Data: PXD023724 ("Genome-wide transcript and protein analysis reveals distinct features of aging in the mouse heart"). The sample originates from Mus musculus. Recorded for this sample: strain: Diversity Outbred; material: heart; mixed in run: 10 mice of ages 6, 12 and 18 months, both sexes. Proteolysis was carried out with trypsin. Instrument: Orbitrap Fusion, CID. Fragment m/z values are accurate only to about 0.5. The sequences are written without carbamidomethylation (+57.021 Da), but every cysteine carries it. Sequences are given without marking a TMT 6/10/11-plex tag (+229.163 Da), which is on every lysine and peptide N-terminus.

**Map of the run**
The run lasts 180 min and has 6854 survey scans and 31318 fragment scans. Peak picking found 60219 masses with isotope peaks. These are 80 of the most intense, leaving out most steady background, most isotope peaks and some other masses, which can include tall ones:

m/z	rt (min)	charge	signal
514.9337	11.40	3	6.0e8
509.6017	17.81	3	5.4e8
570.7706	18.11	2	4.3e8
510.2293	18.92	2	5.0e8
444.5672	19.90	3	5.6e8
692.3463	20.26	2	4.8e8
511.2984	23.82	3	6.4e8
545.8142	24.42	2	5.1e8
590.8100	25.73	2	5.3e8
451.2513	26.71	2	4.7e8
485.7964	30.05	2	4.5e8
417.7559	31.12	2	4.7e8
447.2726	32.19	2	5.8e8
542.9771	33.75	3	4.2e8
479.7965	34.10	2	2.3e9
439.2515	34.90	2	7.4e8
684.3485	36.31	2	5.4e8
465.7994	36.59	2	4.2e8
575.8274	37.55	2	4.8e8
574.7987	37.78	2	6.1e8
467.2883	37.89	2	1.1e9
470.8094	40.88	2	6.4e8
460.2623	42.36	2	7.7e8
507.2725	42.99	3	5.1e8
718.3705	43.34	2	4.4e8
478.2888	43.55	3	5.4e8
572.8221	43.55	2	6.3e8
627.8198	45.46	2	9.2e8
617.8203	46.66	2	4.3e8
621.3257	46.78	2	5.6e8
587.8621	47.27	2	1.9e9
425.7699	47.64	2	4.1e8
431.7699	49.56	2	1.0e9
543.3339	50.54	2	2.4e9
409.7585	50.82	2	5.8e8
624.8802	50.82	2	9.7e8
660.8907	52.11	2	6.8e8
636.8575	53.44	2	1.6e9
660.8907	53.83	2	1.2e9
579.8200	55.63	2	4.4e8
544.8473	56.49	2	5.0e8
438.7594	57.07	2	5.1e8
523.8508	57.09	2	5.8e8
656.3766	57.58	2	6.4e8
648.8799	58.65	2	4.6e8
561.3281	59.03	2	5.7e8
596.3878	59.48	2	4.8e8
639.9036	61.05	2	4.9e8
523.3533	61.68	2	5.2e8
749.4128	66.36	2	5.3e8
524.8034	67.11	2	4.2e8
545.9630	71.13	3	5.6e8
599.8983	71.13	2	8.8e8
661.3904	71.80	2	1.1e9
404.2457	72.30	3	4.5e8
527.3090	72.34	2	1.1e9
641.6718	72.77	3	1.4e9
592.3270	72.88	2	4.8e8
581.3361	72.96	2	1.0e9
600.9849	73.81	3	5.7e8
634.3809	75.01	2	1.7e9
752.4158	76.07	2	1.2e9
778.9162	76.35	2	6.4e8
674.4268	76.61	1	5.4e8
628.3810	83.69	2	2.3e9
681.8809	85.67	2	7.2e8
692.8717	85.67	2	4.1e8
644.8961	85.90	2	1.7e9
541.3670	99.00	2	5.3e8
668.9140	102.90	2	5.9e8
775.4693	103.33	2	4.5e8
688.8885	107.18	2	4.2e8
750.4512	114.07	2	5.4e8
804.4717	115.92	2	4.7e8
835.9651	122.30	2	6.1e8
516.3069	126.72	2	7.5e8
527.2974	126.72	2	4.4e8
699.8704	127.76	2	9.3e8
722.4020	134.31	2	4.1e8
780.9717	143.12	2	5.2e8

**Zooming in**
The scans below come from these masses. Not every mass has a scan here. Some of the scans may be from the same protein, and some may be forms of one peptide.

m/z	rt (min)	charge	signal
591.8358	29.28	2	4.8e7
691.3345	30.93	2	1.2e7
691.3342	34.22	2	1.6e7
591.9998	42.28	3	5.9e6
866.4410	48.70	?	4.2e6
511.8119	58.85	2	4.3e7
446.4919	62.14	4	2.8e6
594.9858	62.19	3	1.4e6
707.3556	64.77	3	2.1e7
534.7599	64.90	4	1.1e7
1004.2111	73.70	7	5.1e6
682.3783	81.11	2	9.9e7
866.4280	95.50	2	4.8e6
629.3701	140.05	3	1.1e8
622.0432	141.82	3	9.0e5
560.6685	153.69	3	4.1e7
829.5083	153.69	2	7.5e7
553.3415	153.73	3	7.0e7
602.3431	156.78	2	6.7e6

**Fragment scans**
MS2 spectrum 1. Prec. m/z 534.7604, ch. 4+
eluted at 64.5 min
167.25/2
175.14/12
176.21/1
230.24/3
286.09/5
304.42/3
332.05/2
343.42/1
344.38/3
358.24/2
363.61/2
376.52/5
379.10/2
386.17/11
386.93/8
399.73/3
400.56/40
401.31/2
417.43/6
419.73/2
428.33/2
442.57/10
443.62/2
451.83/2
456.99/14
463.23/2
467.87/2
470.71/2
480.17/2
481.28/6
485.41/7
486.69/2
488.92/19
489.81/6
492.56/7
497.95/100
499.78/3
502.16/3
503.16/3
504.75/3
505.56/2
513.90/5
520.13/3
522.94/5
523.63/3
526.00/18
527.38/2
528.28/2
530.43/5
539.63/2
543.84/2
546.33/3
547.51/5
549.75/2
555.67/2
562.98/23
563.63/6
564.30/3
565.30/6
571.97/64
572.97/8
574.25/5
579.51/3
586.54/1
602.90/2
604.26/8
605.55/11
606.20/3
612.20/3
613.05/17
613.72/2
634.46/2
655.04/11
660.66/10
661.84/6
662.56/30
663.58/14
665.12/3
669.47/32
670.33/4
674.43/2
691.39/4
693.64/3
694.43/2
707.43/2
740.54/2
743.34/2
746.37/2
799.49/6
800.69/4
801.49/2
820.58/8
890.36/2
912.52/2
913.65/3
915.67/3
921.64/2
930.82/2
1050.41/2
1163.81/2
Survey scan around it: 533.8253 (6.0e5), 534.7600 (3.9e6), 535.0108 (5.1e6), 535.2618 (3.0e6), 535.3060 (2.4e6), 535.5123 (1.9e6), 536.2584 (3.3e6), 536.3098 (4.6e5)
Annotated peaks: 175.14 (y1) | 304.42 (y2) | 417.43 (y3) | 497.95 (y8 2+) | 613.05 (y10 2+) | 669.47 (y11 2+) | 442.57 (b2) | 605.55 (b3) | 662.56 (b4) | 799.49 (b5) | 400.56 (b5 2+) | 456.99 (b6 2+) | 571.97 (b8 2+) | 488.92 (y8-H2O 2+) | 660.66 (y11-H2O 2+) | 562.98 (b8-H2O 2+) | 443.62 (b2 iso1) | 663.58 (b4 iso1) | 800.69 (b5 iso1)
Rank 1: IVYGHLDDPANQEIER with a calcium ion in place of two protons (+37.947 Da) (unlocalised)
Match confidence: 90%
Source protein: Aconitate hydratase, mitochondrial (Aco2, Q99KI0)

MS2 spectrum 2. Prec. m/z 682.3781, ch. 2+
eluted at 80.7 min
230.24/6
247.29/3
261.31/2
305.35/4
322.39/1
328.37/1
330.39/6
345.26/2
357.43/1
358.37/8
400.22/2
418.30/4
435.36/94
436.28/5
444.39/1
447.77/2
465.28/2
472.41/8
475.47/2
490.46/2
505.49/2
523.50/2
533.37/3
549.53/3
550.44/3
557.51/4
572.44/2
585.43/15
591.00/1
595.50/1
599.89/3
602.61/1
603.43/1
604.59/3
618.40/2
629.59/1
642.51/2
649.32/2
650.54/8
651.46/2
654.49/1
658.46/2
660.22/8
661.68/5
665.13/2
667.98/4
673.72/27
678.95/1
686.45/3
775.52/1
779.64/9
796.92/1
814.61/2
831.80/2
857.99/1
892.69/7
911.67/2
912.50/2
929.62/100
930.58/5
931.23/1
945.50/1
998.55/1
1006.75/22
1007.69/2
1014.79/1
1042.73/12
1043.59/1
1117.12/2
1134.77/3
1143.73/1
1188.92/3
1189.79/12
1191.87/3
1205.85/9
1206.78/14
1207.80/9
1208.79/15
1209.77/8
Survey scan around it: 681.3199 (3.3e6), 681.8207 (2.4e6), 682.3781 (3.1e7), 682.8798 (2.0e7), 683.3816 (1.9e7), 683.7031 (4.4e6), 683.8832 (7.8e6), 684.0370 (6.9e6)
Annotated peaks: 435.36 (y3) | 779.64 (y6) | 892.69 (y7) | 1006.75 (y8) | 358.37 (b1) | 472.41 (b2) | 585.43 (b3) | 686.45 (b4) | 814.61 (b5) | 929.62 (b6) | 1042.73 (b7) | 1189.79 (b8) | 305.35 (y2-NH3) | 418.30 (y3-NH3) | 533.37 (y4-NH3) | 912.50 (b6-NH3) | 330.39 (a1) | 557.51 (a3) | 673.72 (p-H2O 2+) | 436.28 (y3 iso1) | 930.58 (b6 iso1) | 1007.69 (y8 iso1) | 1043.59 (b7 iso1)
Rank 1: QNLTQDLFR
Match confidence: 99%
Source protein: 3-hydroxyisobutyryl-CoA hydrolase, mitochondrial (Hibch, Q8QZS1)

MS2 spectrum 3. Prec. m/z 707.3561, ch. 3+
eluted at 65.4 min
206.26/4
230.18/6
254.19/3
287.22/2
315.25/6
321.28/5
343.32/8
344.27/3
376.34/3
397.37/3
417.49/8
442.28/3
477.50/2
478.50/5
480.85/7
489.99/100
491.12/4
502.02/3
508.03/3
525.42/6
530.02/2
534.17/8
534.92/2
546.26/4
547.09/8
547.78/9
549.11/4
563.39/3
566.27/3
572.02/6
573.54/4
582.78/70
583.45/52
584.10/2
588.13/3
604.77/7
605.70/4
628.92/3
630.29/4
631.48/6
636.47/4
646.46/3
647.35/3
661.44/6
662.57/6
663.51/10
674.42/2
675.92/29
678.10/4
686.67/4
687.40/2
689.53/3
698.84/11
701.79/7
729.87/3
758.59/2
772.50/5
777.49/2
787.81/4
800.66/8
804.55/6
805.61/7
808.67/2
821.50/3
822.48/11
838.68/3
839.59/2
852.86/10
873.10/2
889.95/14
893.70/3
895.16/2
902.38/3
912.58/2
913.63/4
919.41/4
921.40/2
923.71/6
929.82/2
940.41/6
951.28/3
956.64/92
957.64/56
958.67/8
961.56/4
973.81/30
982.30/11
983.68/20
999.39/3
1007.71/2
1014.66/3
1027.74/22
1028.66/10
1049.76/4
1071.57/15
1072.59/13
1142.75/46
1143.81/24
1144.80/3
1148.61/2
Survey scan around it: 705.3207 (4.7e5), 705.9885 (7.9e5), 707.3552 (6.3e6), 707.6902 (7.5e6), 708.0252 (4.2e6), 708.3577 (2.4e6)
Annotated peaks: 674.42 (y5) | 956.64 (y8) | 1071.57 (y9) | 343.32 (b1) | 662.57 (b4) | 912.58 (b6) | 1049.76 (b7) | 582.78 (b8 2+) | 852.86 (b13 2+) | 973.81 (b15 2+) | 957.64 (y8 iso1)
Rank 1: IVYGHLDDPANQEIER plus a sodium ion in place of a proton (+21.982 Da), site not determined
Match confidence: 90%
Source protein: Aconitate hydratase, mitochondrial (Aco2, Q99KI0)

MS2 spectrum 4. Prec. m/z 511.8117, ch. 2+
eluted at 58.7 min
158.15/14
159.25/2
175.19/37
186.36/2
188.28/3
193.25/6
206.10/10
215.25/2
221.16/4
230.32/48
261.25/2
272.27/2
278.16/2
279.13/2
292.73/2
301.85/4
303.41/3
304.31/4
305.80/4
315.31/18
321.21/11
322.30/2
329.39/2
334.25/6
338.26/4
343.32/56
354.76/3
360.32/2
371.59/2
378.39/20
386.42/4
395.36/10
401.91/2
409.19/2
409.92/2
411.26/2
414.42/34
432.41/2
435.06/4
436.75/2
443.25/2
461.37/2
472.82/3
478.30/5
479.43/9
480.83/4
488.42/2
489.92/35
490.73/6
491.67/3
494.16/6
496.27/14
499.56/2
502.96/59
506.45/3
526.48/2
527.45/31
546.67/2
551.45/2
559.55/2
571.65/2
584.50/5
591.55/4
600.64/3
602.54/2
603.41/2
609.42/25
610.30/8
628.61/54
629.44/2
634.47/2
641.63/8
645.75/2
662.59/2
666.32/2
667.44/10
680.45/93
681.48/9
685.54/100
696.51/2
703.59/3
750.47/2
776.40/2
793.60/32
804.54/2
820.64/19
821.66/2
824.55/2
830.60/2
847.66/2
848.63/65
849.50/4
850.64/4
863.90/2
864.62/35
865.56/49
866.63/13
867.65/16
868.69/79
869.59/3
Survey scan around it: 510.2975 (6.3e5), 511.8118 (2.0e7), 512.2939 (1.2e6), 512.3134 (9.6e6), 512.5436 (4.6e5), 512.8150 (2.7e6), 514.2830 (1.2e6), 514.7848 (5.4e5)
Annotated peaks: 175.19 (y1) | 338.26 (y2) | 395.36 (y3) | 496.27 (y4) | 609.42 (y5) | 680.45 (y6) | 343.32 (b1) | 414.42 (b2) | 527.45 (b3) | 628.61 (b4) | 685.54 (b5) | 848.63 (b6) | 158.15 (y1-NH3) | 321.21 (y2-NH3) | 478.30 (y4-H2O) | 667.44 (b5-H2O) | 830.60 (b6-H2O) | 315.31 (a1) | 386.42 (a2) | 502.96 (p-H2O 2+) | 610.30 (y5 iso1) | 629.44 (b4 iso1) | 681.48 (y6 iso1) | 849.50 (b6 iso1)
Rank 1: LALTGYR
Match confidence: 99%
Source protein: 3-hydroxyisobutyryl-CoA hydrolase, mitochondrial (Hibch, Q8QZS1)

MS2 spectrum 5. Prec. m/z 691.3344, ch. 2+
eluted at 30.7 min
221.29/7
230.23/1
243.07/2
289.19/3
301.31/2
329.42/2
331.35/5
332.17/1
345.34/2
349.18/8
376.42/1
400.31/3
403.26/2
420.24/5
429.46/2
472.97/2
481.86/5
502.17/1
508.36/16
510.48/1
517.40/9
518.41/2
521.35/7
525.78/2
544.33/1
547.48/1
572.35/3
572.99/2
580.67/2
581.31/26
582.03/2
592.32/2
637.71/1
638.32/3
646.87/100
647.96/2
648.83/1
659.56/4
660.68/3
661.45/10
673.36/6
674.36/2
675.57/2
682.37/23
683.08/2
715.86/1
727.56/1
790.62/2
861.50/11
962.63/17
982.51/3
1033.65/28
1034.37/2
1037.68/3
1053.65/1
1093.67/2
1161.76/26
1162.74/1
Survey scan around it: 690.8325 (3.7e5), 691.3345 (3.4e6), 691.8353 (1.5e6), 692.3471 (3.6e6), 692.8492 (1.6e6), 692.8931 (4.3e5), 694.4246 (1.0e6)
Annotated peaks: 221.29 (y2) | 349.18 (y3) | 420.24 (y4) | 521.35 (y5) | 982.51 (y9) | 400.31 (b2) | 675.57 (b4) | 861.50 (b6) | 962.63 (b7) | 1033.65 (b8) | 1161.76 (b9) | 331.35 (y3-H2O) | 301.31 (a1) | 682.37 (p-H2O 2+) | 1162.74 (b9 iso1)
Rank 1: VAM[Oxidation]QDATAQMA
Match confidence: 99%
Source protein: Aconitate hydratase, mitochondrial (Aco2, Q99KI0)

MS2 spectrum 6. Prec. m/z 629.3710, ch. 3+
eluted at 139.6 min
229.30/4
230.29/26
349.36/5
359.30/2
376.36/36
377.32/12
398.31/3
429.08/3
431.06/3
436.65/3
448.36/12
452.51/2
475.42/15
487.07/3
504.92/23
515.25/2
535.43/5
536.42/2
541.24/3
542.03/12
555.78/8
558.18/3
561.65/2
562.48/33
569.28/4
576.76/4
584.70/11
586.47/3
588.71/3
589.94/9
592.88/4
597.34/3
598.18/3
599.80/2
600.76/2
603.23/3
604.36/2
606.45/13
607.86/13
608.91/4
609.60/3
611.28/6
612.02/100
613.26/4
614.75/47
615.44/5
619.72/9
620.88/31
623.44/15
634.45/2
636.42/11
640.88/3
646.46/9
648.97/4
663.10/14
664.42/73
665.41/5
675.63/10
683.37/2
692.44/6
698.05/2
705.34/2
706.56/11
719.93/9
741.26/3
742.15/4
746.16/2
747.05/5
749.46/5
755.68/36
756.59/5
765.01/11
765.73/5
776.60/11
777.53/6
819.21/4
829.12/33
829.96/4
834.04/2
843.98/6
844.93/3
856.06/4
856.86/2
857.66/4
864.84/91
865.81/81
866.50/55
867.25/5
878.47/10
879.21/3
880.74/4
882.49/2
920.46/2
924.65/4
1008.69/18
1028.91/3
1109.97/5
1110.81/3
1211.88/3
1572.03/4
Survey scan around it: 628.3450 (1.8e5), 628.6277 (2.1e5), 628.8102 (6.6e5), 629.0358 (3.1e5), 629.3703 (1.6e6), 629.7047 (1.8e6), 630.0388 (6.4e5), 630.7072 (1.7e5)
Annotated peaks: no ion series assigned
Rank 1: no confident match

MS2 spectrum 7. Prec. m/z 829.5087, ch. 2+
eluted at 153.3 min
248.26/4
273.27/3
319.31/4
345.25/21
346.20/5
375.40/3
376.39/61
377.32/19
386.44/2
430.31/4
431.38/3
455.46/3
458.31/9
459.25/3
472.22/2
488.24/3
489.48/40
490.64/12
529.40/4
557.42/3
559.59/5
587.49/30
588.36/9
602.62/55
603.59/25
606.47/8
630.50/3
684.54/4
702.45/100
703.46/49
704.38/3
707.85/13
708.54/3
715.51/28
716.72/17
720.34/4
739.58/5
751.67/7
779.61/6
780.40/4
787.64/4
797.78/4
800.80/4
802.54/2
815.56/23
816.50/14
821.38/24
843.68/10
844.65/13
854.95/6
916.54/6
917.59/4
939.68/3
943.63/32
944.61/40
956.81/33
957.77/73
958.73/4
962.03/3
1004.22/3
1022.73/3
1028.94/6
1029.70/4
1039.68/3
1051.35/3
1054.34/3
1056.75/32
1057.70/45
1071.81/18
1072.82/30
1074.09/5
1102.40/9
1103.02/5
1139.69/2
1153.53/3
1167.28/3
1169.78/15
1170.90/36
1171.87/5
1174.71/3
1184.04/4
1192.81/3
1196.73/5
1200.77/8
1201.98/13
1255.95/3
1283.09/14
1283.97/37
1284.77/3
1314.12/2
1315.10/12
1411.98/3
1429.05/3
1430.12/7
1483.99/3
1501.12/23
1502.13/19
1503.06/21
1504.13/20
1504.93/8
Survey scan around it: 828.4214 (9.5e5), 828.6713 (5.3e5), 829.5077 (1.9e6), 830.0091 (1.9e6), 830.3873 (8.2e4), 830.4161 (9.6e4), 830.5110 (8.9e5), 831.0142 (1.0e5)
Annotated peaks: 376.39 (y1) | 489.48 (y2) | 602.62 (y3) | 715.51 (y4) | 843.68 (y5) | 956.81 (y6) | 1071.81 (y7) | 1200.77 (y8) | 345.25 (b1) | 458.31 (b2) | 587.49 (b3) | 702.45 (b4) | 815.56 (b5) | 943.63 (b6) | 1056.75 (b7) | 1169.78 (b8) | 939.68 (y6-NH3) | 684.54 (b4-H2O) | 1039.68 (b7-NH3) | 430.31 (a2) | 559.59 (a3) | 821.38 (p-NH3 2+) | 377.32 (y1 iso1) | 459.25 (b2 iso1) | 490.64 (y2 iso1) | 588.36 (b3 iso1) | 603.59 (y3 iso1) | 703.46 (b4 iso1) | 816.50 (b5 iso1)
Rank 1: DLEDLQILIK
Match confidence: 99%
Source protein: Aconitate hydratase, mitochondrial (Aco2, Q99KI0)

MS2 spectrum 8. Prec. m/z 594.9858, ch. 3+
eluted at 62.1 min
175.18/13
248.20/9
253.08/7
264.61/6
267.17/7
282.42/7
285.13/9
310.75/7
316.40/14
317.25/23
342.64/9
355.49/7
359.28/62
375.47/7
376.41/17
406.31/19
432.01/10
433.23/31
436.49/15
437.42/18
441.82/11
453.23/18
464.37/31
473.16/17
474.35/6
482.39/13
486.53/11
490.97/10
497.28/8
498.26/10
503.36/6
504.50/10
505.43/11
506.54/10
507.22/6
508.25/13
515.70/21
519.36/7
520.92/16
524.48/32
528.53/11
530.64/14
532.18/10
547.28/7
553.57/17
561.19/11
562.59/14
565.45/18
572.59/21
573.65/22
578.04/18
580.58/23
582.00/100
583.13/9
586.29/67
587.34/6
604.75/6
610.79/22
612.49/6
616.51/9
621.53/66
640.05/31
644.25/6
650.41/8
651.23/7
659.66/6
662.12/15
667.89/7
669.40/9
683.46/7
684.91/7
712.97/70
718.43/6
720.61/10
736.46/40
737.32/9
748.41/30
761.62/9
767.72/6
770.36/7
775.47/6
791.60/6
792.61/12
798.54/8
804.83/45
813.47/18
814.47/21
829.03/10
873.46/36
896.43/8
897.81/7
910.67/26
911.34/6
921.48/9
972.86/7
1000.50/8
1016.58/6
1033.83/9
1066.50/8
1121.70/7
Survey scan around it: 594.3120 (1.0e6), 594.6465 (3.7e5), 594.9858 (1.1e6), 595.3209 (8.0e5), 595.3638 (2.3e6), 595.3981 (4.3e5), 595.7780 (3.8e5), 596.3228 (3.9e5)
Annotated peaks: 175.18 (y1) | 359.28 (y3) | 621.53 (y5) | 736.46 (y6) | 873.46 (y7) | 437.42 (y7 2+) | 406.31 (b4 2+) | 910.67 (b5) | 524.48 (b6 2+) | 582.00 (b7 2+) | 712.97 (b9 2+) | 748.41 (b10 2+) | 804.83 (b11 2+) | 718.43 (y6-H2O) | 737.32 (y6 iso1)
Rank 1: RVYYVHDFDALR
Match confidence: 99%
Source protein: a variant or close relative of Collagen alpha-6(VI) chain (Col6a6, Q8C6K9)

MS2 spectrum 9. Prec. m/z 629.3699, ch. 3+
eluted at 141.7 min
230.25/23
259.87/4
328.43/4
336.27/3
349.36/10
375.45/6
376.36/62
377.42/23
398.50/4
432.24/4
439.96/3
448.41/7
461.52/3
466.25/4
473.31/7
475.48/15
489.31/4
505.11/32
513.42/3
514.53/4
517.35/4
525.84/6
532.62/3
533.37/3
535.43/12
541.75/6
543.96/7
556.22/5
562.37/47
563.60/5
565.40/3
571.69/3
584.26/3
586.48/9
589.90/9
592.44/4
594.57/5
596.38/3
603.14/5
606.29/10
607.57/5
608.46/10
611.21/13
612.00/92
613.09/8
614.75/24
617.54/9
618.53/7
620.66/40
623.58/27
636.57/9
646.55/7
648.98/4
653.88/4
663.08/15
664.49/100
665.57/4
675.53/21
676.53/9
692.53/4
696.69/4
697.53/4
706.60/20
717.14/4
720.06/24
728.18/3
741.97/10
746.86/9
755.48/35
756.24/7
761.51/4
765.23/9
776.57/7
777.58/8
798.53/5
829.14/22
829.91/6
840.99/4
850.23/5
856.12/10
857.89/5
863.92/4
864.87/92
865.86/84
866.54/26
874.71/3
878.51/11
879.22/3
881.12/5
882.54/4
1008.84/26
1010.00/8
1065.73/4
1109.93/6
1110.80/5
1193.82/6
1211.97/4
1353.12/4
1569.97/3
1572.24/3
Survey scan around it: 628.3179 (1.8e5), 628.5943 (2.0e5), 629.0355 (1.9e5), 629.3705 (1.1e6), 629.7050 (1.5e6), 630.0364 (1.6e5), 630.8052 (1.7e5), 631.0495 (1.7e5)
Annotated peaks: no ion series assigned
Rank 1: no confident match

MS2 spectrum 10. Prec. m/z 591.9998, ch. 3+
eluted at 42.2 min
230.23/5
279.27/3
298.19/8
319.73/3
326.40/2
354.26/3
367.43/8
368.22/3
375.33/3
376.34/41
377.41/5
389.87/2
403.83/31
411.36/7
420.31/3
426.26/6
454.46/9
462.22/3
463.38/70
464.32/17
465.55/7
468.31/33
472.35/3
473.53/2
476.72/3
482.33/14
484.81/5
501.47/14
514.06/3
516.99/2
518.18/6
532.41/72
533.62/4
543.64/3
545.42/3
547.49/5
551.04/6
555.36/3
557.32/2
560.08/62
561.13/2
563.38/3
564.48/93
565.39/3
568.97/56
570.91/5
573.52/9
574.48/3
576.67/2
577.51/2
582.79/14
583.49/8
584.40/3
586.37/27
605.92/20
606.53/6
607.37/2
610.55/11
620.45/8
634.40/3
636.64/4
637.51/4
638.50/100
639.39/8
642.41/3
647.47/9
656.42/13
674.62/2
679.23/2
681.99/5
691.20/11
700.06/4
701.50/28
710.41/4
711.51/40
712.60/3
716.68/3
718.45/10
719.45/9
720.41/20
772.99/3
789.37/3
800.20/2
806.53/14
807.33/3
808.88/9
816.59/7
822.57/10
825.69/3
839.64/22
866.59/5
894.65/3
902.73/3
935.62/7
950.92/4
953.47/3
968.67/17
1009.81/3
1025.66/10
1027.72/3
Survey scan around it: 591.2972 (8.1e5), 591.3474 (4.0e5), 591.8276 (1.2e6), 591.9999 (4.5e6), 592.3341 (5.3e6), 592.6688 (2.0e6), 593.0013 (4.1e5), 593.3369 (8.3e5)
Annotated peaks: 376.34 (y1) | 463.38 (y2) | 564.48 (y3) | 711.51 (y4) | 839.64 (y5) | 968.67 (y6) | 568.97 (y8 2+) | 454.46 (y10 3+) | 501.47 (b3) | 638.50 (b4) | 806.53 (b6) | 403.83 (b6 2+) | 935.62 (b7) | 468.31 (b7 2+) | 532.41 (b8 2+) | 605.92 (b9 2+) | 656.42 (b10 2+) | 822.57 (y5-NH3) | 560.08 (y8-H2O 2+) | 620.45 (b4-H2O) | 647.47 (b10-H2O 2+) | 691.20 (b11-H2O 2+) | 586.37 (p-H2O 3+) | 377.41 (y1 iso1) | 464.32 (y2 iso1) | 565.39 (y3 iso1) | 639.39 (b4 iso1) | 712.60 (y4 iso1) | 807.33 (b6 iso1)
Rank 1: IASHPAEQFTSK
Match confidence: 99%
Source protein: Collagen alpha-6(VI) chain (Col6a6, Q8C6K9)

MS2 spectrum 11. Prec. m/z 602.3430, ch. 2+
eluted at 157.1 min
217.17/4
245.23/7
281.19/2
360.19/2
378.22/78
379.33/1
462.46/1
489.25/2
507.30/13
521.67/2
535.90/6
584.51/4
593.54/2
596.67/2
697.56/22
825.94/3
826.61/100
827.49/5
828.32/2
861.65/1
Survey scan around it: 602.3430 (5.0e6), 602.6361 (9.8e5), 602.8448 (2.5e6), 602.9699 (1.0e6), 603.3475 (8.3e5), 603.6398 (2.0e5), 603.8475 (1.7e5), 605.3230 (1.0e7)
Annotated peaks: 281.19 (y2) | 378.22 (y3) | 507.30 (y4) | 584.51 (b3) | 697.56 (b4) | 826.61 (b5) | 360.19 (y3-H2O) | 489.25 (y4-H2O) | 379.33 (y3 iso1) | 827.49 (b5 iso1)
Rank 1: LQLLEPFD
Match confidence: 99%
Source protein: Aconitate hydratase, mitochondrial (Aco2, Q99KI0)

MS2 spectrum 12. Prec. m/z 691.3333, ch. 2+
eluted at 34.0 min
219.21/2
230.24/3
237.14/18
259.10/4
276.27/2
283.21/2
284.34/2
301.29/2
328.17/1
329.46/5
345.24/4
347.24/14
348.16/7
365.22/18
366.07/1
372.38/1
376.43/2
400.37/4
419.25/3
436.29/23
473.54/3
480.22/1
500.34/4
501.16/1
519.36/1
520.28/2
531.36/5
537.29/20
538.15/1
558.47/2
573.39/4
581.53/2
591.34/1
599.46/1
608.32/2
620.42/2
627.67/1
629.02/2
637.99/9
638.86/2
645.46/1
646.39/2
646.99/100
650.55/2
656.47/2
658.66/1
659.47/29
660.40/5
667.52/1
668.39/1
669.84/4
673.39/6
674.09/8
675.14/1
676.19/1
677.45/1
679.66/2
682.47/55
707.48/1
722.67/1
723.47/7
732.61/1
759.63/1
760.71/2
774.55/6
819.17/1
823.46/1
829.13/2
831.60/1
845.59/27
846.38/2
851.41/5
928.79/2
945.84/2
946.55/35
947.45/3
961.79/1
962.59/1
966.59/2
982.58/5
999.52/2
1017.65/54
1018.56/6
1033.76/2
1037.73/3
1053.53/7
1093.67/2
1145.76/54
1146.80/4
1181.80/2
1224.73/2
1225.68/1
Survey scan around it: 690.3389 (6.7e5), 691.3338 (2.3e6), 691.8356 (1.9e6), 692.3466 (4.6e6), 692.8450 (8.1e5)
Annotated peaks: 237.14 (y2) | 365.22 (y3) | 436.29 (y4) | 537.29 (y5) | 608.32 (y6) | 723.47 (y7) | 851.41 (y8) | 982.58 (y9) | 1053.53 (y10) | 329.46 (b1) | 400.37 (b2) | 531.36 (b3) | 659.47 (b4) | 774.55 (b5) | 845.59 (b6) | 946.55 (b7) | 1017.65 (b8) | 1145.76 (b9) | 347.24 (y3-H2O) | 419.25 (y4-NH3) | 999.52 (b8-H2O) | 301.29 (a1) | 682.47 (p-H2O 2+) | 366.07 (y3 iso1) | 538.15 (y5 iso1) | 660.40 (b4 iso1) | 947.45 (b7 iso1) | 1018.56 (b8 iso1) | 1146.80 (b9 iso1)
Rank 1: VAMQDATAQM[Oxidation]A
Match confidence: 99%
Source protein: Aconitate hydratase, mitochondrial (Aco2, Q99KI0)

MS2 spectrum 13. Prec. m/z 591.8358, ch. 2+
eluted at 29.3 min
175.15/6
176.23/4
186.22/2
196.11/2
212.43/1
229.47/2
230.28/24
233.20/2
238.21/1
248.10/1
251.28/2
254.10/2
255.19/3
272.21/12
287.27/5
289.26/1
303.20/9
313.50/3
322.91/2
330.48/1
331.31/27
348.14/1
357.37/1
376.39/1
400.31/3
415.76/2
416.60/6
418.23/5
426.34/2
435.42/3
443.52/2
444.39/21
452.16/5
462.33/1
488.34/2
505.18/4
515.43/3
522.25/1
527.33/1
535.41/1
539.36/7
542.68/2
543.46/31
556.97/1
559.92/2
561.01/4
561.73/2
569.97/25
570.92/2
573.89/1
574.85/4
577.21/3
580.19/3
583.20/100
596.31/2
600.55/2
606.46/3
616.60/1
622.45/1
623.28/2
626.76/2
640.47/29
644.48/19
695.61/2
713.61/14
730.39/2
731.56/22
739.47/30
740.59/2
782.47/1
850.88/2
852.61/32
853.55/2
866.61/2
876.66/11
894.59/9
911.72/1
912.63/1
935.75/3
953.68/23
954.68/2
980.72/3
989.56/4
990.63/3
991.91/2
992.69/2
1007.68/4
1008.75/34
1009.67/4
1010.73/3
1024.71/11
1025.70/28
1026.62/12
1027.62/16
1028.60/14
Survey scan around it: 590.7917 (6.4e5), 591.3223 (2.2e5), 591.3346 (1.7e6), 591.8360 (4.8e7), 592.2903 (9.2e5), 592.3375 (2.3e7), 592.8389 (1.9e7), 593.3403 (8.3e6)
Annotated peaks: 175.15 (y1) | 539.36 (y4) | 640.47 (y5) | 739.47 (y6) | 852.61 (y7) | 331.31 (b1) | 444.39 (b2) | 543.46 (b3) | 644.48 (b4) | 731.56 (b5) | 894.59 (b6) | 1008.75 (b7) | 272.21 (y2-NH3) | 623.28 (y5-NH3) | 426.34 (b2-H2O) | 713.61 (b5-H2O) | 876.66 (b6-H2O) | 303.20 (a1) | 515.43 (a3) | 866.61 (a6) | 583.20 (p-H2O 2+) | 740.59 (y6 iso1) | 853.55 (y7 iso1) | 1009.67 (b7 iso1)
Rank 1: TIVTSYNR
Match confidence: 99%
Source protein: Aconitate hydratase, mitochondrial (Aco2, Q99KI0)

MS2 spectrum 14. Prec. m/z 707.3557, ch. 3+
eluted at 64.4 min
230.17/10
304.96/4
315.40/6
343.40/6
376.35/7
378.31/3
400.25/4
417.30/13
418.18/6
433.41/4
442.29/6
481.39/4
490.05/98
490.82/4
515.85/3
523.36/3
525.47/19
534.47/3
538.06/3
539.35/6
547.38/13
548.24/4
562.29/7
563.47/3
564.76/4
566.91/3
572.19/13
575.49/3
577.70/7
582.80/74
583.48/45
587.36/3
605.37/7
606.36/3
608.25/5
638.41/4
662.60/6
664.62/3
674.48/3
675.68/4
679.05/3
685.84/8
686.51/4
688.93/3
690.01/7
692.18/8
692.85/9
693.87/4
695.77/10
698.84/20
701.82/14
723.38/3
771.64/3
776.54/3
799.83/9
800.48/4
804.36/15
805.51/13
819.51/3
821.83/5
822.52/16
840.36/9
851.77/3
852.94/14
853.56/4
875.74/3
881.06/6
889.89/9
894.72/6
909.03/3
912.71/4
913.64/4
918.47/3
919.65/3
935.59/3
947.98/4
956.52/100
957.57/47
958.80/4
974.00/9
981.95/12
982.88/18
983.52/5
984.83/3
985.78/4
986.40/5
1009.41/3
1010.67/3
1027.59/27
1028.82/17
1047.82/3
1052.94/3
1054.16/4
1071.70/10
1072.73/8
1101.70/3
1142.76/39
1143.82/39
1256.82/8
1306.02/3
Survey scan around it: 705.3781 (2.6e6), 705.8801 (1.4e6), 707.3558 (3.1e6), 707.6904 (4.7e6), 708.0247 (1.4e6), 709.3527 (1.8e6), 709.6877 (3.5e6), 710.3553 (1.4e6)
Compared with scan 1, this peptide measures about 15.97 Da lighter. The peaks in common include that scan's b2, b3, b8 2+ and y3. Moved by the same mass, divided by the ion's charge: that scan's y8 2+ to 490.05.
Annotated peaks: 417.30 (y3) | 490.05 (y8 2+) | 547.38 (y9 2+) | 840.36 (y14 2+) | 889.89 (y15 2+) | 343.40 (b1) | 442.29 (b2) | 605.37 (b3) | 912.71 (b6) | 1027.59 (b7) | 1142.76 (b8) | 572.19 (b8 2+) | 909.03 (b14 2+) | 315.40 (a1) | 701.82 (p-H2O 3+) | 606.36 (b3 iso1)
Rank 1: IVYGHLDDPANQEIER, carrying a sodium ion in place of a proton (+21.982 Da) at an undetermined site
Match confidence: 90%
Source protein: Aconitate hydratase, mitochondrial (Aco2, Q99KI0)

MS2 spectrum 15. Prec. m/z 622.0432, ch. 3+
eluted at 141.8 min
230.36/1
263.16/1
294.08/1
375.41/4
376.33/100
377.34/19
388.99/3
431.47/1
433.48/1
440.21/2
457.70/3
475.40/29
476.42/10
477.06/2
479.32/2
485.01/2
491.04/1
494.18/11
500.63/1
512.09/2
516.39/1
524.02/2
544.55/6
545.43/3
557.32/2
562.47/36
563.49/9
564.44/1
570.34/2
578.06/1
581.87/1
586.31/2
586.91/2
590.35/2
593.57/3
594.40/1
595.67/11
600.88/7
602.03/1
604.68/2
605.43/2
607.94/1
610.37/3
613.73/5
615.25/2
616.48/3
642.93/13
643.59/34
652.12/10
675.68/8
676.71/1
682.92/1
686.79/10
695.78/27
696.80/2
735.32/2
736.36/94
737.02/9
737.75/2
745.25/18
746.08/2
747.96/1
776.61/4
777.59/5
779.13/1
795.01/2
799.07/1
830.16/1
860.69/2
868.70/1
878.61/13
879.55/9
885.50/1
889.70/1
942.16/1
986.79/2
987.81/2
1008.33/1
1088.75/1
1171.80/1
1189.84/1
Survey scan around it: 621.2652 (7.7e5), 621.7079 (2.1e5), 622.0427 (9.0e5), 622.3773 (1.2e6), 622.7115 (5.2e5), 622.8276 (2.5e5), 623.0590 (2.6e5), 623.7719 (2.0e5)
Annotated peaks: 376.33 (y1) | 475.40 (y2) | 562.47 (y3) | 675.68 (y4) | 776.61 (y5) | 388.99 (y5 2+) | 494.18 (y7 2+) | 600.88 (y9 2+) | 777.59 (b5) | 878.61 (b6) | 595.67 (b9 2+) | 652.12 (b10 2+) | 695.78 (b11 2+) | 745.25 (b12 2+) | 485.01 (y7-H2O 2+) | 479.32 (b7-H2O 2+) | 642.93 (b10-H2O 2+) | 736.36 (b12-H2O 2+) | 616.48 (p-H2O 3+) | 476.42 (y2 iso1) | 563.49 (y3 iso1) | 676.71 (y4 iso1) | 879.55 (b6 iso1)
Rank 1: FASEITPITISVK
Match confidence: 99%
Source protein: Acetyl-CoA acetyltransferase, mitochondrial (Acat1, Q8QZT1)

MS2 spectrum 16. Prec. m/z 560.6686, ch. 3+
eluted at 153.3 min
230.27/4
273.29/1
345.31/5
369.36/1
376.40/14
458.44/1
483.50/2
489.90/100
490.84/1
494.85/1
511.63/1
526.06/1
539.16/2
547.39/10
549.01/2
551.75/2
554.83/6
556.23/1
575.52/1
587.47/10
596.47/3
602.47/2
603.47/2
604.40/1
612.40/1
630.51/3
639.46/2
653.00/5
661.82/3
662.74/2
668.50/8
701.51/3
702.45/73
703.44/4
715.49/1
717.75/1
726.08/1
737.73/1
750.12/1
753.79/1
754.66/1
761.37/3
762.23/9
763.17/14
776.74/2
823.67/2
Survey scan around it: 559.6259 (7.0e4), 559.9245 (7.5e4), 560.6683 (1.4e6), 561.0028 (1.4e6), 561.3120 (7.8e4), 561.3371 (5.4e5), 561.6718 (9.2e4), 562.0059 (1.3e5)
Annotated peaks: no ion series assigned
Rank 1: not identified

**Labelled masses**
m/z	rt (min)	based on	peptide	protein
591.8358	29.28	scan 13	TIVTSYNR	Aco2
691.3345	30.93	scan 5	VAM[Oxidation]QDATAQMA	Aco2
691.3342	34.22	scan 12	VAMQDATAQM[Oxidation]A	Aco2
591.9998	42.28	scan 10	IASHPAEQFTSK	Col6a6
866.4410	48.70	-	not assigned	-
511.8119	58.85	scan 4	LALTGYR	Hibch
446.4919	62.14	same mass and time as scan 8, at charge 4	RVYYVHDFDALR	a variant or close relative of Col6a6
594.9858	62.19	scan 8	RVYYVHDFDALR	a variant or close relative of Col6a6
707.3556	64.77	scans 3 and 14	IVYGHLDDPANQEIER and a sodium ion in place of a proton (+21.982 Da), position not fixed by the fragments	Aco2
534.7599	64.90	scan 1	IVYGHLDDPANQEIER and a calcium ion in place of two protons (+37.947 Da), position not fixed by the fragments	Aco2
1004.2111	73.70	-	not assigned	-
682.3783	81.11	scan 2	QNLTQDLFR	Hibch
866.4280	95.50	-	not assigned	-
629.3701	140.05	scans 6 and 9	not assigned	-
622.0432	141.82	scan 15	FASEITPITISVK	Acat1
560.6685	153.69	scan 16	not assigned	-
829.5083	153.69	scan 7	DLEDLQILIK	Aco2
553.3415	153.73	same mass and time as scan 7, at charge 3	DLEDLQILIK	Aco2
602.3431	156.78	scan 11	LQLLEPFD	Aco2

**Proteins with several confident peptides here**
- Scans 1, 3, 5, 7, 11, 12, 13 and 14: 5 peptides of Aconitate hydratase, mitochondrial (Aco2, Q99KI0). These scans cover residues 69-84, 96-106, 467-474, 565-572 and 578-587 of its 780 residues.
- Scans 2 and 4: 2 peptides of 3-hydroxyisobutyryl-CoA hydrolase, mitochondrial (Hibch, Q8QZS1). These scans cover residues 110-118 and 194-200 of its 385 residues.
- Scans 8 and 10: 2 peptides of Collagen alpha-6(VI) chain (Col6a6, Q8C6K9) or of its close relatives.